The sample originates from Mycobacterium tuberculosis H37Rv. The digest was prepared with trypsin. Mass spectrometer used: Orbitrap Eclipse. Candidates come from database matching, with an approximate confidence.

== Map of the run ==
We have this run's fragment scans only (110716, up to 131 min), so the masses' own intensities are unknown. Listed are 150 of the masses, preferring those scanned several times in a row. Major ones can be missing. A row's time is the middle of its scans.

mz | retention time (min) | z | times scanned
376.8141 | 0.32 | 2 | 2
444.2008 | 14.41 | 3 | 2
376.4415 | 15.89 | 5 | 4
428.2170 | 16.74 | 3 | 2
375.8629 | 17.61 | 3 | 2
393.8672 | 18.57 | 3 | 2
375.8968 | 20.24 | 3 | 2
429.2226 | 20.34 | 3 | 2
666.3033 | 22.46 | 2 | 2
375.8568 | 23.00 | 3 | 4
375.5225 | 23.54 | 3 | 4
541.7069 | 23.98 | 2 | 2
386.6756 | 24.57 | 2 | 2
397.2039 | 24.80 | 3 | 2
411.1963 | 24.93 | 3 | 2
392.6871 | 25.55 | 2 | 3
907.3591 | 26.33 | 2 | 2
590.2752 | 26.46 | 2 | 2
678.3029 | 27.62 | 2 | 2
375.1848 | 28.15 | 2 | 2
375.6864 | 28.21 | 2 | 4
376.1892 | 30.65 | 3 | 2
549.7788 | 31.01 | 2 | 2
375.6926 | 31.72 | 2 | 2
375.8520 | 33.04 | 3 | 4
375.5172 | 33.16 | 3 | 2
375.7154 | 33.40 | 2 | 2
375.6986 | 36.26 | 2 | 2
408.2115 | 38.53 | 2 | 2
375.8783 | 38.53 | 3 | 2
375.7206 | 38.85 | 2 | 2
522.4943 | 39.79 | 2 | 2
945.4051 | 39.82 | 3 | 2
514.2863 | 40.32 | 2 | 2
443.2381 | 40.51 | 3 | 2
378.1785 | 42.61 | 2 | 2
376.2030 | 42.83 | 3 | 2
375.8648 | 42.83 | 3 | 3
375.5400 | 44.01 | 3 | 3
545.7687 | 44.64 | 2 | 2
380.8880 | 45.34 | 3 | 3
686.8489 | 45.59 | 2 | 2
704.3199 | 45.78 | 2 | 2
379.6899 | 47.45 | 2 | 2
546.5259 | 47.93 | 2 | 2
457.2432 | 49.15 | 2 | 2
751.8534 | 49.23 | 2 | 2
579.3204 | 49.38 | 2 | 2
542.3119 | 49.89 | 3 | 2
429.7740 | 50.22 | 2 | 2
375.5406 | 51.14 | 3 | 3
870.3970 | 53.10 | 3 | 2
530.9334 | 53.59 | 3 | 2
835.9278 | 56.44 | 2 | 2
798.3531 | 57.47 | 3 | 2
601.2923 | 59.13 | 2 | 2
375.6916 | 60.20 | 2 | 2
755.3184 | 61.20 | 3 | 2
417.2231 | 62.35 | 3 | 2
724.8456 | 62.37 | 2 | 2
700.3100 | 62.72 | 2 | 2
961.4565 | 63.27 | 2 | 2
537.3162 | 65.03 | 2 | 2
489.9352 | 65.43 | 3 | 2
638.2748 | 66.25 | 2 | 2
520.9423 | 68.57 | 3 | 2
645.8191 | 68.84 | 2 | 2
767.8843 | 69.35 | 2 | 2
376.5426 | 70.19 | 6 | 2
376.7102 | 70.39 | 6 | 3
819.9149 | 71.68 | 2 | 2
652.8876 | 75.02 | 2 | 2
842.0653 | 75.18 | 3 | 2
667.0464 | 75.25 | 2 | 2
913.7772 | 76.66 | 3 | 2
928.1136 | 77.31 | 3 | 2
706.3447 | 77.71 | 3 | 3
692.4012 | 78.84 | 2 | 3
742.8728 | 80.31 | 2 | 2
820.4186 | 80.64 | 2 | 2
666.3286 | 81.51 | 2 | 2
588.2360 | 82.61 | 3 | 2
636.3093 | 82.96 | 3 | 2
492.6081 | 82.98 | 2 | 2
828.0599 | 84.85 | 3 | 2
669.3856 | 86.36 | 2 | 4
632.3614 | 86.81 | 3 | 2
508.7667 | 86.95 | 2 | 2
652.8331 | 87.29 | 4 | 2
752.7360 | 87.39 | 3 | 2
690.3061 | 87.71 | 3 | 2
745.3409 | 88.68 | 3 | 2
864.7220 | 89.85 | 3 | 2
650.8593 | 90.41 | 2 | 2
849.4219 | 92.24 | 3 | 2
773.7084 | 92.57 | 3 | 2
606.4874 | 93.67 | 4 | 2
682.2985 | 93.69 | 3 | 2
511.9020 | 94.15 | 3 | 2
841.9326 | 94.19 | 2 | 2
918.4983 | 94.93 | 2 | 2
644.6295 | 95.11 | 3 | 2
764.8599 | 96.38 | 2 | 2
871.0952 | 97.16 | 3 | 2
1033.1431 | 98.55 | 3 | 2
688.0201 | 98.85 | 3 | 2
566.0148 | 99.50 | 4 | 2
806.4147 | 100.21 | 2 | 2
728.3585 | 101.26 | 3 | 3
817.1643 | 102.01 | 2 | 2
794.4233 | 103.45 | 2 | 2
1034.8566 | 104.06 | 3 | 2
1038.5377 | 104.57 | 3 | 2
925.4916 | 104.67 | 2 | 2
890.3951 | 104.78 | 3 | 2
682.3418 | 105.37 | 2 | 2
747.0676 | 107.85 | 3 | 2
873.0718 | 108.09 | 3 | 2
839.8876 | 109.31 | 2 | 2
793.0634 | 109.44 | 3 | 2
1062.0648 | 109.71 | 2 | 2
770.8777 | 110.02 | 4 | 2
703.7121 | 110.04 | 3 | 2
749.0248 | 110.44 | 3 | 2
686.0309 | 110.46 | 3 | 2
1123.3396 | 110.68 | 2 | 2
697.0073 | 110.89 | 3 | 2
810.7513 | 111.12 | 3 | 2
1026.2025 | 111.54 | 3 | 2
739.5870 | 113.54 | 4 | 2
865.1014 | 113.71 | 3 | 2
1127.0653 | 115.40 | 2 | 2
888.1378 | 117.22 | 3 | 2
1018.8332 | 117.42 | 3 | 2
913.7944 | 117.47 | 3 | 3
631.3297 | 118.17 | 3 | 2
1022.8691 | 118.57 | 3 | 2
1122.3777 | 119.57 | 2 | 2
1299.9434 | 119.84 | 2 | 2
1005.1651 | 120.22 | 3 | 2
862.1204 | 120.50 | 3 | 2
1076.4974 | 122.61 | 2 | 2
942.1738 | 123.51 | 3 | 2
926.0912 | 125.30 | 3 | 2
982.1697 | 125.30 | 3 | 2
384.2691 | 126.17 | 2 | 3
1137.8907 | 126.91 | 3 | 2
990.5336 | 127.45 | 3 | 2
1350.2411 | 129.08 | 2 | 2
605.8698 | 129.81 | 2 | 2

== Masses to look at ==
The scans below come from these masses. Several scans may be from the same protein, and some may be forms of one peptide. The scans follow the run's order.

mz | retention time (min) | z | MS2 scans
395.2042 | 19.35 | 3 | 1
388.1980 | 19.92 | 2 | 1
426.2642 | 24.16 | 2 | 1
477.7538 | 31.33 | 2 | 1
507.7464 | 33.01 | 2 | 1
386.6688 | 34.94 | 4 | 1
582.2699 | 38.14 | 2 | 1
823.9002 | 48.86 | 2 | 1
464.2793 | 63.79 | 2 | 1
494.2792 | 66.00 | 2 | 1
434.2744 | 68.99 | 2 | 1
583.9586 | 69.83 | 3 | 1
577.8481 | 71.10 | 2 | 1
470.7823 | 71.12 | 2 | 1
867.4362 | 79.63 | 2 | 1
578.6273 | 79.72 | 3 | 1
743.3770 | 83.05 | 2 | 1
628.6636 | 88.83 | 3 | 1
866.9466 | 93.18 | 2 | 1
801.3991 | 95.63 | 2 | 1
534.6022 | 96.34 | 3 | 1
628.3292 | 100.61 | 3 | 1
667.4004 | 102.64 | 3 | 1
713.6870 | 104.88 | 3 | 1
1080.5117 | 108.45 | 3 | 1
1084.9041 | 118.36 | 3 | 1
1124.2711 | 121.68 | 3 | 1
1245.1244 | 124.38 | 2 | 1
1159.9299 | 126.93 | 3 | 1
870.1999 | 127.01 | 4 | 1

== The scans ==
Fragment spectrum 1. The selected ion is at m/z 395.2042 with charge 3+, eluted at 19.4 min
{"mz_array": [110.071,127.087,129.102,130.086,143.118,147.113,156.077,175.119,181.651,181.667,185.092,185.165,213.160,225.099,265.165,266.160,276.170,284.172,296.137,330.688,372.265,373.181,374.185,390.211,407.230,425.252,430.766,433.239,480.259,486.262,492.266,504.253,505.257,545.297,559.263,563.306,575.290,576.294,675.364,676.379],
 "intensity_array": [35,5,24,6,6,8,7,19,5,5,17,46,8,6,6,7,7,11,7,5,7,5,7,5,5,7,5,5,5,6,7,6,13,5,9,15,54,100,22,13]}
Assigned peaks: y1 +K (147.11), y2 +H (284.17), y4 +AH (492.27), y5 +A (563.31), y6 +L (676.38), y7²⁺ +H (407.23), y9²⁺ +AS (486.26), y1-H2O (129.10), y1-NH3 (130.09), y2-H2O (266.16), b8-H2O²⁺ (373.18), a2 (185.09), internal ASH (296.14), imm. H (110.07)
Candidate: DPASHLAAHHK (0.99)

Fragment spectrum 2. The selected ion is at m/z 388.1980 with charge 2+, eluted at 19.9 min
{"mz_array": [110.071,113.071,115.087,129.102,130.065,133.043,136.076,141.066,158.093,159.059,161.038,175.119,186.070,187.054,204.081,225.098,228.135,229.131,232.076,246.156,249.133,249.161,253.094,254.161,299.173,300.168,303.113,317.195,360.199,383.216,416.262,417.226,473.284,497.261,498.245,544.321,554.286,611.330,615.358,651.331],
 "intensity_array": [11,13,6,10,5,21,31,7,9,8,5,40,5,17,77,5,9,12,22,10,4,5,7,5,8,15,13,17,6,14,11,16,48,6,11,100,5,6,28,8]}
Assigned peaks: y1 +R (175.12), y2 +A (246.16), y3 +A (317.20), y4 +V (416.26), y5 +G (473.28), y6 +A (544.32), y7 +A (615.36), b2 +C[Carbamidomethyl]A (232.08), b3 +A (303.11), y1-NH3 (158.09), y2-NH3 (229.13), y3-NH3 (300.17), a1 (133.04), a2 (204.08), internal AGV (228.14), internal AAGV (299.17)
Candidate: C[Carbamidomethyl]AAGVAAR (0.99)
Apparently also in the isolation window: RPYPPGQHGR, 3+, precursor 388.87. Ions: b2 (254.16), b3 (417.23), y4 (497.26), b5 (611.33), y6 (651.33)

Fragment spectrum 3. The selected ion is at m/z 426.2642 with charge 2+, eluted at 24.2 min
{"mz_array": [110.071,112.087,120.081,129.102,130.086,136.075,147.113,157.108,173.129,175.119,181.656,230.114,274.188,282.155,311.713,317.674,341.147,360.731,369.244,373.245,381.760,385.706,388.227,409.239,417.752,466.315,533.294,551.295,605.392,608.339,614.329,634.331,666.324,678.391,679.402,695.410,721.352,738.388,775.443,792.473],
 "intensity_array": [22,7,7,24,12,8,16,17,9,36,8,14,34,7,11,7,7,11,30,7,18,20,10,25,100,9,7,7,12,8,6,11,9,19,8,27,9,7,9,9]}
Assigned peaks: y1 +R (175.12), y6 (695.41), y1-H2O (157.11), y6-NH3 (678.39), parent-NH3²⁺ (417.75), imm. R-NH3 (112.09)
Candidate: RPKTPPR (0.85)

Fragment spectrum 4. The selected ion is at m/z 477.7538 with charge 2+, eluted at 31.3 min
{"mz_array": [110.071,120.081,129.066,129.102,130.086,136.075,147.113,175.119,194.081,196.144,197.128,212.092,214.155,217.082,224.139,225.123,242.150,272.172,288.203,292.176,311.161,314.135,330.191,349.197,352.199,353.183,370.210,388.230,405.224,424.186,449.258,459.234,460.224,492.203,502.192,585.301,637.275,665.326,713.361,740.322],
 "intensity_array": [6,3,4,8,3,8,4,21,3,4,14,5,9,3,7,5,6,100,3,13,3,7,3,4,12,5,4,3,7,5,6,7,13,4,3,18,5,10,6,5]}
Assigned peaks: y1 +R (175.12), y2 +P (272.17), y5 +PTD (585.30), y6 +Q (713.36), b2 +QL (242.15), b3 +Q (370.21), b2-H2O (224.14), b2-NH3 (225.12), b3-H2O (352.20), b3-NH3 (353.18), b4-H2O (449.26), b6-H2O (665.33), a2 (214.16), internal TD (217.08), internal PTD (314.14)
Candidate: QLQPTDPR (0.98)

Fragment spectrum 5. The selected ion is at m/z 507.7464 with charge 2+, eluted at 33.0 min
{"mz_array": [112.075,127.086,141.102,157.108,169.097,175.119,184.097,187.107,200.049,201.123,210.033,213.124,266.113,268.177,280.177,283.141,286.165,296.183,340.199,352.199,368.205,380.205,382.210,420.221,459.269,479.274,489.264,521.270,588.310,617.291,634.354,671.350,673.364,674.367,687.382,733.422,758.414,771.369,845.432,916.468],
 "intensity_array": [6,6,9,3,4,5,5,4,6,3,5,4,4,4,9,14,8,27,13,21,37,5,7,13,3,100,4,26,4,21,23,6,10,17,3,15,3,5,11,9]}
Assigned peaks: y1 +R (175.12), y5 (459.27), y7 +PD (671.35), y1-H2O (157.11), a2 (201.12)
Candidate: EVDPDGAVGR (0.90)

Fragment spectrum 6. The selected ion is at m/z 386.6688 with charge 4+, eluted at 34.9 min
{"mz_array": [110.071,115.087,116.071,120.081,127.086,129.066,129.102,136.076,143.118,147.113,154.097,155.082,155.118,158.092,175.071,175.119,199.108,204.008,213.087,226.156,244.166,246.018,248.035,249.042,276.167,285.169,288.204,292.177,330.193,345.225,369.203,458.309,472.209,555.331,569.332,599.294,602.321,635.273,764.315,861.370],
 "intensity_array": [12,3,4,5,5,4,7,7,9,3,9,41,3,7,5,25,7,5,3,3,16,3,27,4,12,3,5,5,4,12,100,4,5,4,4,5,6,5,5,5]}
Assigned peaks: y1 +R (175.12), y3 +C[Carbamidomethyl]H (472.21), y4 +Y (635.27), y5 +E (764.32), y6 +P (861.37), y1-NH3 (158.09), imm. H (110.07), imm. Y (136.08)
Candidate: GGSHLC[Carbamidomethyl]APEYC[Carbamidomethyl]HR (0.90)

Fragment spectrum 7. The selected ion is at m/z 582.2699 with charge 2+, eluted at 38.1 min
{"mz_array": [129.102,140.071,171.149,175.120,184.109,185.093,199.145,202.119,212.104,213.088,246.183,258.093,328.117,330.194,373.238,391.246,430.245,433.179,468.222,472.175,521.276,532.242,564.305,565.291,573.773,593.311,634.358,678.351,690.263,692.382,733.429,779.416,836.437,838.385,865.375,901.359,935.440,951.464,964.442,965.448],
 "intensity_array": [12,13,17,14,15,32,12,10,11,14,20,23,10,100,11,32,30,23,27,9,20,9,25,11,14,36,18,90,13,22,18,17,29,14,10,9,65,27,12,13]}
Assigned peaks: y1 +R (175.12), y4 +PSA (430.25), y5 +Y (593.31), y6 +V (692.38), y7 +S (779.42), y8 +G (836.44), y9 +D (951.46), b2 +DP (213.09), b3 +D (328.12), b5 +GS (472.18), a2 (185.09)
Candidate: DPDGSVYPSAR (0.99)

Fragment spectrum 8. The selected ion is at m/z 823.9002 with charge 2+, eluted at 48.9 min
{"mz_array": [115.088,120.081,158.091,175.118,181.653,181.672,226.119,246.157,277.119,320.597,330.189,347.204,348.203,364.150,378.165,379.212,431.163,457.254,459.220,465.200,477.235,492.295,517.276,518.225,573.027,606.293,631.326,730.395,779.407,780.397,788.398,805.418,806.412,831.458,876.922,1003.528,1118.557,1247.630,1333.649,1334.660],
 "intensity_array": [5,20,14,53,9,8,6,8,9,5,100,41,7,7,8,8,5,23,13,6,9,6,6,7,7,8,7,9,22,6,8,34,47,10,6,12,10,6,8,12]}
Assigned peaks: y1 +R (175.12), y3 +GF (379.21), y4 +I (492.30), y6 +TH (730.40), y7 +T (831.46), y9 +TA (1003.53), y10 +D (1118.56), y12 +SQ (1333.65), y1-NH3 (158.09), imm. F (120.08), y12+i (1334.66)
Candidate: SPQSQDTATTHIGFR as its M+1 isotope (0.99)

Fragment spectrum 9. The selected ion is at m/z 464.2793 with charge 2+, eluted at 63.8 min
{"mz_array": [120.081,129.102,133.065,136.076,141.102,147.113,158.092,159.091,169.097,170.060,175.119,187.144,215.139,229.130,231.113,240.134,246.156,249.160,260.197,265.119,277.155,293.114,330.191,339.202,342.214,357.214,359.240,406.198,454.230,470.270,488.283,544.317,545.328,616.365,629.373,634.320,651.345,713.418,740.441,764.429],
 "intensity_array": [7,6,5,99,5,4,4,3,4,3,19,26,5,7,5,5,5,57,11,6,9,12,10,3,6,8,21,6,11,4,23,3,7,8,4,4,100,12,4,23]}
Assigned peaks: y1 +K (147.11), y2 +L (260.20), y5 +AVD (545.33), y6 +A (616.37), y7 +P (713.42), y7²⁺ (357.21), b2 +TL (215.14), y1-H2O (129.10), a2 (187.14)
Candidate: TLPAAVDLK (0.90)
Apparently also in the isolation window: YLYEIAR, 2+, precursor 464.25. Ions: y1 (175.12), y2 (246.16), b2 (277.16), y3 (359.24), y4 (488.28), y5 (651.35), y6 (764.43)

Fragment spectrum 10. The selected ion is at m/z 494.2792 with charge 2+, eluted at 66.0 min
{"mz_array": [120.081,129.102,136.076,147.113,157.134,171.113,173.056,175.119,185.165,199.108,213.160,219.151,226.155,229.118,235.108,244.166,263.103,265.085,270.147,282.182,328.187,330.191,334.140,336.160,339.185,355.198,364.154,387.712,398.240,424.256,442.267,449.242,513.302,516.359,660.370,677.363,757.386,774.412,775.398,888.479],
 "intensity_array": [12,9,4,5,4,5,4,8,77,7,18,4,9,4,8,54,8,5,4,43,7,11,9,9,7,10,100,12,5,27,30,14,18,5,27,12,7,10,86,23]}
Assigned peaks: y1 +K (147.11), y2 +P (244.17), y4 +PT (442.27), y5 +A (513.30), y6 +F (660.37), y7 +D (775.40), y8 +L (888.48), b2 +VL (213.16), b3 +D (328.19), y1-H2O (129.10), y2-H2O (226.16), y4-H2O (424.26), y7-H2O (757.39), a2 (185.17), internal PT-CO (171.11), internal PT (199.11), internal LD (229.12), internal DF-CO (235.11), internal DF (263.10), internal APT (270.15), internal DFA (334.14), imm. F (120.08)
Candidate: VLDFAPTPK (0.99)

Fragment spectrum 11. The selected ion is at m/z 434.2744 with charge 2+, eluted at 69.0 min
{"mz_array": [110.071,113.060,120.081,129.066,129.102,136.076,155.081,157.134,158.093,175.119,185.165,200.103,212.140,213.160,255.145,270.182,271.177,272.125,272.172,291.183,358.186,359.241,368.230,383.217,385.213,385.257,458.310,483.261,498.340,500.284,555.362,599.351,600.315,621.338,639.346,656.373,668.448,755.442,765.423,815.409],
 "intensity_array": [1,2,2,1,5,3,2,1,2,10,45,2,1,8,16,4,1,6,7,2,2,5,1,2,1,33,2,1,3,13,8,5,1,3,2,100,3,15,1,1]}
Assigned peaks: y1 +R (175.12), y4 +PLI (498.34), y5 +G (555.36), y6 +L (668.45), b2 +AG (129.07), b3 +A (200.10), y1-NH3 (158.09), y2-NH3 (271.18)
Candidate: AGALGPLIR (0.80); else AGALGLPIR (0.10)
These differ by one swap of neighbours.
Apparently also in the isolation window: LVGVDLPR, 2+, precursor 434.77. Ions: b2 (213.16), b3 (270.18), y2 (272.17), y3 (385.26), y4 (500.28), y5 (599.35), y6 (656.37), y7 (755.44)

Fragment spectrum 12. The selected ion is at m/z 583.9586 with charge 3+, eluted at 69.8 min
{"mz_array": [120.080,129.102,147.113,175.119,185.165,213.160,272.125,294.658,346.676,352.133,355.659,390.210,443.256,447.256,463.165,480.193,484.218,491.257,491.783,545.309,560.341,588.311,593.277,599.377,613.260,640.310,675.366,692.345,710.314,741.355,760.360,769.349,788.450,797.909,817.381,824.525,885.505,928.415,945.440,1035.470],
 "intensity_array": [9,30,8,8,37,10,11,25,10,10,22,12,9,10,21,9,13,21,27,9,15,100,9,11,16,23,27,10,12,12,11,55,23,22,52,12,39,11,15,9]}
Assigned peaks: y1 +R (175.12), y4 +GTG (390.21), y5 +T (491.26), y6 +P (588.31), y6²⁺ (294.66), y8 +GD (760.36), y9 +G (817.38), y10 +Q (945.44), b2 +VI (213.16), b5 +QGF (545.31), b6 +M[Oxidation] (692.35), y10-NH3 (928.42), a2 (185.17), internal GFM[Oxidation] (352.13), internal QGFM[Oxidation] (480.19), imm. F (120.08)
Candidate: VIQGFM[Oxidation]IQGGDPTGTGR (0.99)
Apparently also in the isolation window: GVPRDDEPPLDLSNVK, 3+, precursor 584.30. Ions: y1 (147.11), y4 (447.26), y5 (560.34), b6 (640.31), y6 (675.37), b7 (769.35), y7 (788.45), y8 (885.51)

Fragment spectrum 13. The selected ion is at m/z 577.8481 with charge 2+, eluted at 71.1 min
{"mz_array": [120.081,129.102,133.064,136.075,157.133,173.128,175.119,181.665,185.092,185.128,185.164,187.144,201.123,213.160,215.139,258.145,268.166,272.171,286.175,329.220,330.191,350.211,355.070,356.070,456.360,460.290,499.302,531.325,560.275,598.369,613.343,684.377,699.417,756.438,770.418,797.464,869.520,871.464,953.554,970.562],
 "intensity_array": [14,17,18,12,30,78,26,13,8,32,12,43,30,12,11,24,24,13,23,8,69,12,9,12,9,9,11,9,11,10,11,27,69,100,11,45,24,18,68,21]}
Assigned peaks: y1 +R (175.12), y4 +TLA (460.29), y5 +A (531.33), y7 +PA (699.42), y7²⁺ (350.21), y8 +G (756.44), y9 +L (869.52), y10 +T (970.56), b2 +LA (185.13), b3 +T (286.18), y10-NH3 (953.55), b3-H2O (268.17), a2 (157.13), internal TL-CO (187.14), internal TL (215.14)
Candidate: LATLGPAATLAR (0.99)
Apparently also in the isolation window: TVGVLANNPLR, 2+, precursor 577.34. Ions: b2 (201.12), b3 (258.15), y4 (499.30), y5 (613.34), y6 (684.38), y7 (797.46)

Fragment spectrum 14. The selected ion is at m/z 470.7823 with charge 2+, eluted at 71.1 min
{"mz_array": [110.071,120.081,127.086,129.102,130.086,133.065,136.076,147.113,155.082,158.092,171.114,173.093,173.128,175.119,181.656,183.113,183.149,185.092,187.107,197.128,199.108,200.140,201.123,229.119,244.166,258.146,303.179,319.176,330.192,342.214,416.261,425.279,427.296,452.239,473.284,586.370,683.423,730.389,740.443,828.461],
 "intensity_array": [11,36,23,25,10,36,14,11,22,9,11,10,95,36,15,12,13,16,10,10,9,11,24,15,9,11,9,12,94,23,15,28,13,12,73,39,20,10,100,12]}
Assigned peaks: y1 +R (175.12), y3 +AG (303.18), y4 +L (416.26), y5 +G (473.28), y6 +L (586.37), y7 +P (683.42), y7²⁺ (342.21), y8 +G (740.44), b2 +SI (201.12), b3 +G (258.15), y1-NH3 (158.09), b2-H2O (183.11), a2 (173.13), internal GP-CO (127.09), internal GP (155.08), internal IG (171.11)
Candidate: SIGPLGLAGR (0.99)

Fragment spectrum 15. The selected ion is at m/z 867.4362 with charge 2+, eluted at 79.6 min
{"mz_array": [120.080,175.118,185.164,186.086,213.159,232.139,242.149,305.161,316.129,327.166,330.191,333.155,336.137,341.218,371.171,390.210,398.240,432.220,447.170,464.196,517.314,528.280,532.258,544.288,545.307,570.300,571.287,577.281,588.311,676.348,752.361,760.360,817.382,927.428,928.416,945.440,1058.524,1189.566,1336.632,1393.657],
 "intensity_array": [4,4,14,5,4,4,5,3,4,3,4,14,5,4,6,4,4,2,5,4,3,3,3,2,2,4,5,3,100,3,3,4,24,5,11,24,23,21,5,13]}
Against scan 12, the neutral mass is about 16.00 Da lighter. Recurring here: that scan's b2, b5, y1, y4, y6, y8, y9 and y10. Shifted by that mass: scan 12's b6 to 676.35.
Assigned peaks: y1 +R (175.12), y2 +G (232.14), y4 +GT (390.21), y6 +PT (588.31), y8 +GD (760.36), y9 +G (817.38), y10 +Q (945.44), y11 +I (1058.52), y12 +M (1189.57), y13 +F (1336.63), y14 +G (1393.66), b2 +VI (213.16), b3 +Q (341.22), b4 +G (398.24), b5 +F (545.31), b6 +M (676.35), y6-H2O (570.30), y6-NH3 (571.29), y10-H2O (927.43), y10-NH3 (928.42), y15-H2O²⁺ (752.36), b5-NH3 (528.28), a2 (185.16), a5 (517.31), internal QG (186.09), internal IQ (242.15), internal QGF (333.16), internal GFM (336.14), internal QGFM (464.20), imm. F (120.08)
Candidate: VIQGFMIQGGDPTGTGR (0.99)

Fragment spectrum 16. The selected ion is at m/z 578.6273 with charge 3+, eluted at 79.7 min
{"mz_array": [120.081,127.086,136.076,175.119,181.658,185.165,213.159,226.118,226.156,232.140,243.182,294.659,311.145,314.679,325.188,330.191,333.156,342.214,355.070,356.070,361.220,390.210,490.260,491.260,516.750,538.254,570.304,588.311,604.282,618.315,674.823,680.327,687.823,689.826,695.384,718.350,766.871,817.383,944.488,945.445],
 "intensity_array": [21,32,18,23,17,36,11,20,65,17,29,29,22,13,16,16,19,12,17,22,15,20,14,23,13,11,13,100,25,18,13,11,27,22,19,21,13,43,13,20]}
Same neutral mass as scan 15, in a different charge state and at about the same time. Recurring here: scan 15's b2, y1, y2, y4, y6, y9 and y10.
Assigned peaks: y1 +R (175.12), y2 +G (232.14), y4 +GT (390.21), y5 +T (491.26), y6 +P (588.31), y6²⁺ (294.66), y9 +GGD (817.38), y10 +Q (945.45), b2 +VI (213.16), y6-H2O (570.30), a2 (185.17), internal QGF (333.16), imm. F (120.08)
Candidate: VIQGFMIQGGDPTGTGR (0.99)

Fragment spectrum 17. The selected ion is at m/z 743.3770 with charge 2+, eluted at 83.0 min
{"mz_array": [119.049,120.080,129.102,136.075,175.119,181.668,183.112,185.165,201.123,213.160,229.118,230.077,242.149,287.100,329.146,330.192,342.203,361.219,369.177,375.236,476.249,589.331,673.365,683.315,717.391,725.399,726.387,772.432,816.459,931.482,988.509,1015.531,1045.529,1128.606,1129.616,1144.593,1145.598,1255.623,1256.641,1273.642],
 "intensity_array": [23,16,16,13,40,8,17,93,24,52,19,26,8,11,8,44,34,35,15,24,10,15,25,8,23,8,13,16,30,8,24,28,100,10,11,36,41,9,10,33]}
Assigned peaks: y1 +R (175.12), y7 (673.37), y8 +V (772.43), y10 +GW (1015.53), y11 +L (1128.61), b2 +ND (230.08), b3 +G (287.10), y11+i (1129.62)
Candidate: NDGALGWVGTSPVGR (0.99)

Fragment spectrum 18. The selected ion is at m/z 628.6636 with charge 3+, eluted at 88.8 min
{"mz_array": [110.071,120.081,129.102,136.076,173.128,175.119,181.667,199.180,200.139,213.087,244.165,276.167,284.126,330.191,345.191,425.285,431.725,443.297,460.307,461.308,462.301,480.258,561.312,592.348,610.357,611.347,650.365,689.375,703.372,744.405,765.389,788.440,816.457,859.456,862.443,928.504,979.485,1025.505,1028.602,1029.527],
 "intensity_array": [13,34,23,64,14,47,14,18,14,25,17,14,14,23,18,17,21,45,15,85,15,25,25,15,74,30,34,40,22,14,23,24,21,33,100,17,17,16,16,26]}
Assigned peaks: y1 +R (175.12), y4 +AYA (480.26), y6 +AV (650.37), y7 +D (765.39), y8 +P (862.44), y8²⁺ (431.73), y9 +Y (1025.51), b6 (561.31), b7 +Q (689.38), b7²⁺ (345.19), b8 +V (788.44), internal PD (213.09), internal PDA (284.13), imm. H (110.07), imm. Y (136.08)
Candidate: AGHPVVQVAYPDAVAYAR (0.99)

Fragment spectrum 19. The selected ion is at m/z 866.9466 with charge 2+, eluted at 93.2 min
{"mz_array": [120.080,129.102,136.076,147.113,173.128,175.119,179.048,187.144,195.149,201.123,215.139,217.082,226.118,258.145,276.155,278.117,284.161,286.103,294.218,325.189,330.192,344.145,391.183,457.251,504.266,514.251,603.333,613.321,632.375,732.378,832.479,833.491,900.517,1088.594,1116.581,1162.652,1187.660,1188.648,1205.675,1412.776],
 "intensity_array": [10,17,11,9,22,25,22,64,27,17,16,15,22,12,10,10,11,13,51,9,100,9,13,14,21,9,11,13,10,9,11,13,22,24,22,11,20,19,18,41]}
Assigned peaks: y1 +K (147.11), y2 +E (276.16), y3 +D (391.18), y4 +I (504.27), y5 +V (603.33), y6 +E (732.38), y10 (1116.58), b2 +TL (215.14), y1-H2O (129.10), y2-H2O (258.15), b3-H2O (284.16), a2 (187.14), internal DVE (344.15)
Candidate: TLSESVGLDVEVIDEK (0.99)

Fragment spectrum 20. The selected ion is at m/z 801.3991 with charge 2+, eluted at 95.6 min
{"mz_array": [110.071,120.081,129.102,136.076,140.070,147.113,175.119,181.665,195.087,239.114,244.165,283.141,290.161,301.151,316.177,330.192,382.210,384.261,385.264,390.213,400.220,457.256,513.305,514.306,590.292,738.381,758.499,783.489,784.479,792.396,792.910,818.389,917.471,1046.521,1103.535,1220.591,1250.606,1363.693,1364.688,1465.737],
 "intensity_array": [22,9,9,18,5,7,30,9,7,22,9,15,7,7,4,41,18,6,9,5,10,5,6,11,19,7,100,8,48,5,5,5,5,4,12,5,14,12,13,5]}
Assigned peaks: y1 +R (175.12), y3 +SQ (390.21), y5 +AE (590.29), y8 +VID (917.47), y9 +E (1046.52), y10 +G (1103.54), y11 +F (1250.61), y12 +I (1363.69), b2 +HT (239.11), parent-H2O²⁺ (792.40), imm. H (110.07), imm. F (120.08), y12+i (1364.69)
Candidate: HTIFGEVIDAESQR (0.99)

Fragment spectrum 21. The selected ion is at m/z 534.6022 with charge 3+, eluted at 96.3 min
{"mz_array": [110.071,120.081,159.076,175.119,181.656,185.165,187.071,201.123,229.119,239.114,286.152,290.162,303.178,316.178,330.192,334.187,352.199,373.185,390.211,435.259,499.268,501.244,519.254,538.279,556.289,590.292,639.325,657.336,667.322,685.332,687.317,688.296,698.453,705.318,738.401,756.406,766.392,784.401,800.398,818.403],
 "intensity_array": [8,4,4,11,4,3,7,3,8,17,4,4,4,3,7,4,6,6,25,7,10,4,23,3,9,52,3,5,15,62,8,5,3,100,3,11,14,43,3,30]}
The same neutral mass as scan 20, in a different charge state. The peaks in common include that scan's b2, y1, y3 and y5.
Assigned peaks: y1 +R (175.12), y2 +Q (303.18), y3 +S (390.21), y4 +E (519.25), y5 +A (590.29), y6 +D (705.32), y7 +I (818.40), b2 +HT (239.11), b3 +I (352.20), b4 +F (499.27), b5 +G (556.29), b6 +E (685.33), b7 +V (784.40), y2-NH3 (286.15), y3-NH3 (373.19), y4-H2O (501.24), y6-NH3 (688.30), y7-H2O (800.40), b3-H2O (334.19), b5-H2O (538.28), b6-H2O (667.32), b7-H2O (766.39), a6 (657.34), a7 (756.41), internal GE-CO (159.08), internal GE (187.07), internal EV-CO (201.12), internal EV (229.12), imm. H (110.07), imm. F (120.08)
Candidate: HTIFGEVIDAESQR (0.99)

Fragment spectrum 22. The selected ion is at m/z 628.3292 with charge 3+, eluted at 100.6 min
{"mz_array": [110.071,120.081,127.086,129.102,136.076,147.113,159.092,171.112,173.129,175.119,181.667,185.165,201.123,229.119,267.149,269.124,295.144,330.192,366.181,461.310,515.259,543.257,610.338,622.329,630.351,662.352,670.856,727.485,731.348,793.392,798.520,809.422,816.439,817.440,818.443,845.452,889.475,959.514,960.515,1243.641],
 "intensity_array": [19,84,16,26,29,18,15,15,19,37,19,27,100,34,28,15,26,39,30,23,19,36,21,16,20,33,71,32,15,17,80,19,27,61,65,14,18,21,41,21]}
Assigned peaks: y1 +K (147.11), y6 (662.35), y7 +F (809.42), y11 (1243.64), y11²⁺ (622.33), y12²⁺ +P (670.86), b2 +DL (229.12), y1-H2O (129.10), a2 (201.12), imm. H (110.07), imm. F (120.08)
Candidate: DLVNTPPSHLFPAEFAK (0.90)

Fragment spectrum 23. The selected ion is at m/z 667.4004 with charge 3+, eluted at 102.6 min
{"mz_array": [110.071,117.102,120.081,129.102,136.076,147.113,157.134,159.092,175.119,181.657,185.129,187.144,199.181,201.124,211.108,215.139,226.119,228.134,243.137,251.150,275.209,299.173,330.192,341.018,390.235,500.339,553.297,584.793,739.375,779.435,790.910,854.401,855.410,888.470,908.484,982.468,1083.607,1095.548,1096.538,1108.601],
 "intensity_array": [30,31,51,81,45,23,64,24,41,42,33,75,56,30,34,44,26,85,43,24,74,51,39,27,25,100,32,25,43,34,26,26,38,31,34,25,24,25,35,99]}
Assigned peaks: none made
Candidate: unknown
Seems to contain ions of: VQALEEANNDLENKIQDWYDKK, 4+, precursor 666.58. Ions: y1 (147.11), b2 (228.13), y2 (275.21), b3 (299.17), y3 (390.24), y4 (553.30), y5 (739.38), y6 (854.40), y7 (982.47), y8 (1095.55)

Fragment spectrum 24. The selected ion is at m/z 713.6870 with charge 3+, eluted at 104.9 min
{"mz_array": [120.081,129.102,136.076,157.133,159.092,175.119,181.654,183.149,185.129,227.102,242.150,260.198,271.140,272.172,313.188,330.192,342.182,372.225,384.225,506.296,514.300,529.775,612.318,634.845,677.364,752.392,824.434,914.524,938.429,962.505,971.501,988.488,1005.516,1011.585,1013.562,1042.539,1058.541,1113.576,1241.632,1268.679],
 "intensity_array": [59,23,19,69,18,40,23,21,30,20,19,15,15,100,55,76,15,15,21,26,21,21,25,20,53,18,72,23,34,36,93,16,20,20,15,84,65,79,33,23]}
Assigned peaks: y2 +LK (260.20), y9 (1058.54), y9²⁺ (529.78), y11 +PL (1268.68), y11²⁺ (634.85), a2 (129.10), imm. W (159.09)
Candidate: VGENGWPMPLPDDLKDDLK (0.60)

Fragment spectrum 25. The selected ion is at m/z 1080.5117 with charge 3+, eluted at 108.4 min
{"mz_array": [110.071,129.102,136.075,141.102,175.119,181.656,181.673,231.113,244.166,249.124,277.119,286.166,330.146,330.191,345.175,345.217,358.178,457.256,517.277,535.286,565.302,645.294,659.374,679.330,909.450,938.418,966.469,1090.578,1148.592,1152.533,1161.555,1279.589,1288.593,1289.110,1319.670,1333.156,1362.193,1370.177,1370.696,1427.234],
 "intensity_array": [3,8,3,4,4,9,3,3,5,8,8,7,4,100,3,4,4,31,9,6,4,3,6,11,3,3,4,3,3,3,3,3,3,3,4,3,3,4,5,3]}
Assigned peaks: y2 +PK (244.17), y3 +T (345.22), y5 +GY (565.30), y8 +SAW (909.45), y9 +G (966.47), b2 +EF (277.12), y1-H2O (129.10), b3-H2O (358.18), b6-H2O (645.29), a2 (249.12), imm. H (110.07), imm. Y (136.08)
Candidate: EFVAESVDWAHIDVAGPAYNTGSAWGYTPK as its M+1 isotope (0.55)

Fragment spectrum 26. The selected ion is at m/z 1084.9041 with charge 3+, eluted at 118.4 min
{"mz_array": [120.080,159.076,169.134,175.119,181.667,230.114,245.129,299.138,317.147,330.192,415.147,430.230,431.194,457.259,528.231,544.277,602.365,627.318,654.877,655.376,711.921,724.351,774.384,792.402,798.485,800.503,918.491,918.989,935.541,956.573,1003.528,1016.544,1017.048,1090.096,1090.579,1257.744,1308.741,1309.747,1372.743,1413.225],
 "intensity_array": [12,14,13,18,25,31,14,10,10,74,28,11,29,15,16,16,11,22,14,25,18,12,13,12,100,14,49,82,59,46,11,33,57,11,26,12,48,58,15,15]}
Assigned peaks: y1 +R (175.12), y5 (602.37), y7 +PV (798.49), y8 +H (935.54), y11 +PYI (1308.74), y11²⁺ (654.88), y16²⁺ (918.49), y18²⁺ +PV (1016.54), b2 +TG (159.08), b3 +A (230.11), b5 +LS (430.23), internal PSDD (415.15), internal PFGE (431.19), internal PSDDL (528.23), internal PFGEL (544.28), imm. F (120.08), y16²⁺+i (918.99), y18²⁺+i (1017.05), y11+i (1309.75)
Candidate: TGALSPFGELTFPVPSDDLPYIHPVTVINR (0.90)

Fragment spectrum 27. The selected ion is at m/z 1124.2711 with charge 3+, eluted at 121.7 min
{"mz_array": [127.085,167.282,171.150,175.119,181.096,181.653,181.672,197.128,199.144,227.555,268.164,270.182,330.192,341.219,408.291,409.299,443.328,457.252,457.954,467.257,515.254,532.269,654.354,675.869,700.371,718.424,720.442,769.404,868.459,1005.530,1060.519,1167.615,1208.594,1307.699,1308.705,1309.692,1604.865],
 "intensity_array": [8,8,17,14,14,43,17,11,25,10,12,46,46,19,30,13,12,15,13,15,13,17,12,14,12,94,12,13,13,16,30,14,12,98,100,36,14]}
Assigned peaks: y1 +R (175.12), y6 (718.42), y11 (1307.70), y11²⁺ (654.35), y14 +PTV (1604.87), b2 +VV (199.14), b3 +A (270.18), b4 +A (341.22), b7 +PFD (700.37), b9 +PA (868.46), a2 (171.15), internal VP (197.13), internal PAV (268.16), y11+i (1308.71)
Candidate: VVAAPFDPAVGAALAAAGTNPTVPTYLDPSLFVR as its M+2 isotope (0.90)

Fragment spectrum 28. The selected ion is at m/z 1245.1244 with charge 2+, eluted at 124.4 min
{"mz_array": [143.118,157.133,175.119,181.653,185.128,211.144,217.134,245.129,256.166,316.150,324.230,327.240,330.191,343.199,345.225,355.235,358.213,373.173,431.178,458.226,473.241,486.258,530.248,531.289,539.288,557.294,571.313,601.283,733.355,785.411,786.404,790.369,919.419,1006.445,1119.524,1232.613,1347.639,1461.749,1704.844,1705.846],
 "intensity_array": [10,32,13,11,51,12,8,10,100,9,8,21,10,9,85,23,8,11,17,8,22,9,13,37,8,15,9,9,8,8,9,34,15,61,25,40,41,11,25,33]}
Assigned peaks: y1 +R (175.12), y3 +GL (345.23), y5 +AD (531.29), y7 +SD (733.36), y8 +G (790.37), y9 +E (919.42), y10 +S (1006.45), y11 +L (1119.52), y12 +L (1232.61), y13 +D (1347.64), y16 +PFI (1704.84), b2 +AL (185.13), b3 +A (256.17), b4 +V (355.24), b6 +SD (557.29), b8 +LD (785.41), b6-H2O (539.29), a2 (157.13), a4 (327.24), internal PF-CO (217.13), internal PF (245.13), internal SDL (316.15), internal PFI (358.21), internal AVSD (373.17), internal SDLD (431.18), internal LDPF (473.24), y16+i (1705.85)
Candidate: ALAVSDLDPFIDLLSEGSDADGLR (0.99)

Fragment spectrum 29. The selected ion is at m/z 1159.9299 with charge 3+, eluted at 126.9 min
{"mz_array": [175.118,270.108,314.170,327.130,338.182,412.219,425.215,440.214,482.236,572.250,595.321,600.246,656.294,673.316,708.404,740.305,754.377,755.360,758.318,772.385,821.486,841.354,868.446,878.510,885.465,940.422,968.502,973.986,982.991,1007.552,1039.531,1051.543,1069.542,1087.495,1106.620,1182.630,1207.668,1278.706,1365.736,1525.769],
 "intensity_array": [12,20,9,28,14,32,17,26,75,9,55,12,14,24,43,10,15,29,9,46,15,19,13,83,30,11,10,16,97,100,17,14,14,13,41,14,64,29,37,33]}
Assigned peaks: y1 +R (175.12), y2 +Y (338.18), y3 +S (425.22), y4 +G (482.24), y5 +L (595.32), y6 +I (708.40), y7 +L (821.49), y8 +G (878.51), y9 +E (1007.55), y10 +V (1106.62), y11 +T (1207.67), y12 +A (1278.71), y13 +S (1365.74), y14 +C[Carbamidomethyl] (1525.77), y19²⁺ (982.99), y20²⁺ +L (1039.53), b7 (673.32), b8 +V (772.39), b9 +I (885.47), y19-H2O²⁺ (973.99), b7-NH3 (656.29), b8-H2O (754.38), b8-NH3 (755.36), b9-NH3 (868.45), b10-H2O (968.50), b12-H2O (1182.63), internal PGD (270.11), internal LAE (314.17), internal PGDG (327.13), internal PGDGI (440.21), internal PGDGIC[Carbamidomethyl] (600.25)
Candidate: ALNSSEAVITTLAELPGDGIC[Carbamidomethyl]SATVEGLILGSYR (0.99)

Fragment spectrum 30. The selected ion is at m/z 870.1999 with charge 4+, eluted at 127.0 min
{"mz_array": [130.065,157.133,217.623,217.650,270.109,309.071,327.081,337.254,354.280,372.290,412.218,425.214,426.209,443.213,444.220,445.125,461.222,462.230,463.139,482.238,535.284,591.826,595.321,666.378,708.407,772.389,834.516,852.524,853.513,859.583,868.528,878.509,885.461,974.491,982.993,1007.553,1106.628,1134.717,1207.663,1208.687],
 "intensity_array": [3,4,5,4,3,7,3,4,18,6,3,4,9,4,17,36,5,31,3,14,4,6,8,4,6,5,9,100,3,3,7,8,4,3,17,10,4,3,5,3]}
The same neutral mass as scan 29, at another charge and at about the same time. Recurring here: that scan's y4, y5, y6, y8, y9, y10, y11 and y19²⁺.
Assigned peaks: y3 +SYR (425.21), y4 +G (482.24), y5 +L (595.32), y6 +I (708.41), y8 +GL (878.51), y9 +E (1007.55), y10 +V (1106.63), y11 +T (1207.66), y19²⁺ (982.99), b8 (772.39), b9 +I (885.46), y19-NH3²⁺ (974.49), a2 (157.13), internal PGD (270.11)
Candidate: ALNSSEAVITTLAELPGDGIC[Carbamidomethyl]SATVEGLILGSYR (0.90)

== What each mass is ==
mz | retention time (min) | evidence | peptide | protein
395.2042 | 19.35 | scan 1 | DPASHLAAHHK | wbbL
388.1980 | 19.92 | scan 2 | C[Carbamidomethyl]AAGVAAR | pepA
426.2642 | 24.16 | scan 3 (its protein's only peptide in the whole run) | RPKTPPR | Probable conserved integral membrane protein (O33255) (rests on one peptide)
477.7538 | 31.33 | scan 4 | QLQPTDPR | Secreted protein (O05592)
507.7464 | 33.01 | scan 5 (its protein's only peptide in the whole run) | EVDPDGAVGR | Conserved protein (O05436) (rests on one peptide)
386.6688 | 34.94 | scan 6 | GGSHLC[Carbamidomethyl]APEYC[Carbamidomethyl]HR | Rv0712
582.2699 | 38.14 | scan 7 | DPDGSVYPSAR | wbbL
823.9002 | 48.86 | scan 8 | SPQSQDTATTHIGFR as its M+1 isotope | Rv0712
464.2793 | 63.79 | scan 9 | TLPAAVDLK | Secreted protein (O05592)
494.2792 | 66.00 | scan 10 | VLDFAPTPK | manA
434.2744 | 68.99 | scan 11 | AGALGPLIR (uncertain) | wbbL, if the peptide is right
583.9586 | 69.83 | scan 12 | VIQGFM[Oxidation]IQGGDPTGTGR | ppiA
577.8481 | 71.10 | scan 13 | LATLGPAATLAR | xseA
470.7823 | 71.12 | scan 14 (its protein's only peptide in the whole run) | SIGPLGLAGR | Possible conserved membrane protein (O69661) (rests on one peptide)
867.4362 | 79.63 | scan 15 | VIQGFMIQGGDPTGTGR | ppiA
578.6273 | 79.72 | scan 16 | VIQGFMIQGGDPTGTGR | ppiA
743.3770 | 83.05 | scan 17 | NDGALGWVGTSPVGR | Rv0712
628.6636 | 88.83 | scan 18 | AGHPVVQVAYPDAVAYAR | Rv0712
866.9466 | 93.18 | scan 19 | TLSESVGLDVEVIDEK | pepA
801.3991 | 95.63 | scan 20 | HTIFGEVIDAESQR | ppiA
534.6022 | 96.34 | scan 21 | HTIFGEVIDAESQR | ppiA
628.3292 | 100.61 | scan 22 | DLVNTPPSHLFPAEFAK | pepA
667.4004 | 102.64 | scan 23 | unknown | -
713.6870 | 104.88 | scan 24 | VGENGWPMPLPDDLKDDLK (uncertain) | pepA, if the peptide is right
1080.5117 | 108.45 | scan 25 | EFVAESVDWAHIDVAGPAYNTGSAWGYTPK as its M+1 isotope (uncertain) | pepA, if the peptide is right
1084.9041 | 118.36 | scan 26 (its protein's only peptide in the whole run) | TGALSPFGELTFPVPSDDLPYIHPVTVINR | Uncharacterized protein (I6XWF9) (rests on one peptide)
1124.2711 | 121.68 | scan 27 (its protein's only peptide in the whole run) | VVAAPFDPAVGAALAAAGTNPTVPTYLDPSLFVR as its M+2 isotope | Conserved protein (O05436) (rests on one peptide)
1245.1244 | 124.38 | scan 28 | ALAVSDLDPFIDLLSEGSDADGLR | manA
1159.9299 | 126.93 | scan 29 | ALNSSEAVITTLAELPGDGIC[Carbamidomethyl]SATVEGLILGSYR | pepA
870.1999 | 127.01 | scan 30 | ALNSSEAVITTLAELPGDGIC[Carbamidomethyl]SATVEGLILGSYR | pepA

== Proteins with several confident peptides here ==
- Scans 1 and 7: 2 peptides of N-acetylglucosaminyl-diphospho-decaprenol L-rhamnosyltransferase (wbbL, P9WMY3). These scans cover residues 131-141 and 244-254 of its 307 residues. Scan 11 may belong here too.
- Scans 2, 19, 22, 29 and 30: 4 peptides of Probable cytosol aminopeptidase (pepA, P9WHT3). These scans cover residues 108-149, 196-212 and 216-231 of its 515 residues. Scans 24 and 25 may belong here too.
- Scans 4 and 9: 2 peptides of Secreted protein (Rv1006, O05592). These scans cover residues 95-102 and 468-476 of its 567 residues.
- Scans 5 and 27: 2 peptides of Conserved protein (Rv3909, O05436). These scans cover residues 261-270 and 436-469 of its 802 residues.
- Scans 6, 8, 17 and 18: 4 peptides of Formylglycine-generating enzyme (Rv0712, I6Y8I5). These scans cover residues 122-139, 188-202, 258-270 and 277-291 of its 299 residues.
- Scans 10 and 28: 2 peptides of mannose-6-phosphate isomerase (manA, O05898). These scans cover residues 160-183 and 299-307 of its 408 residues.
- Scans 12, 15, 16, 20 and 21: 2 peptides of Peptidyl-prolyl cis-trans isomerase A (ppiA, P9WHW3). These scans cover residues 74-90 and 141-154 of its 182 residues.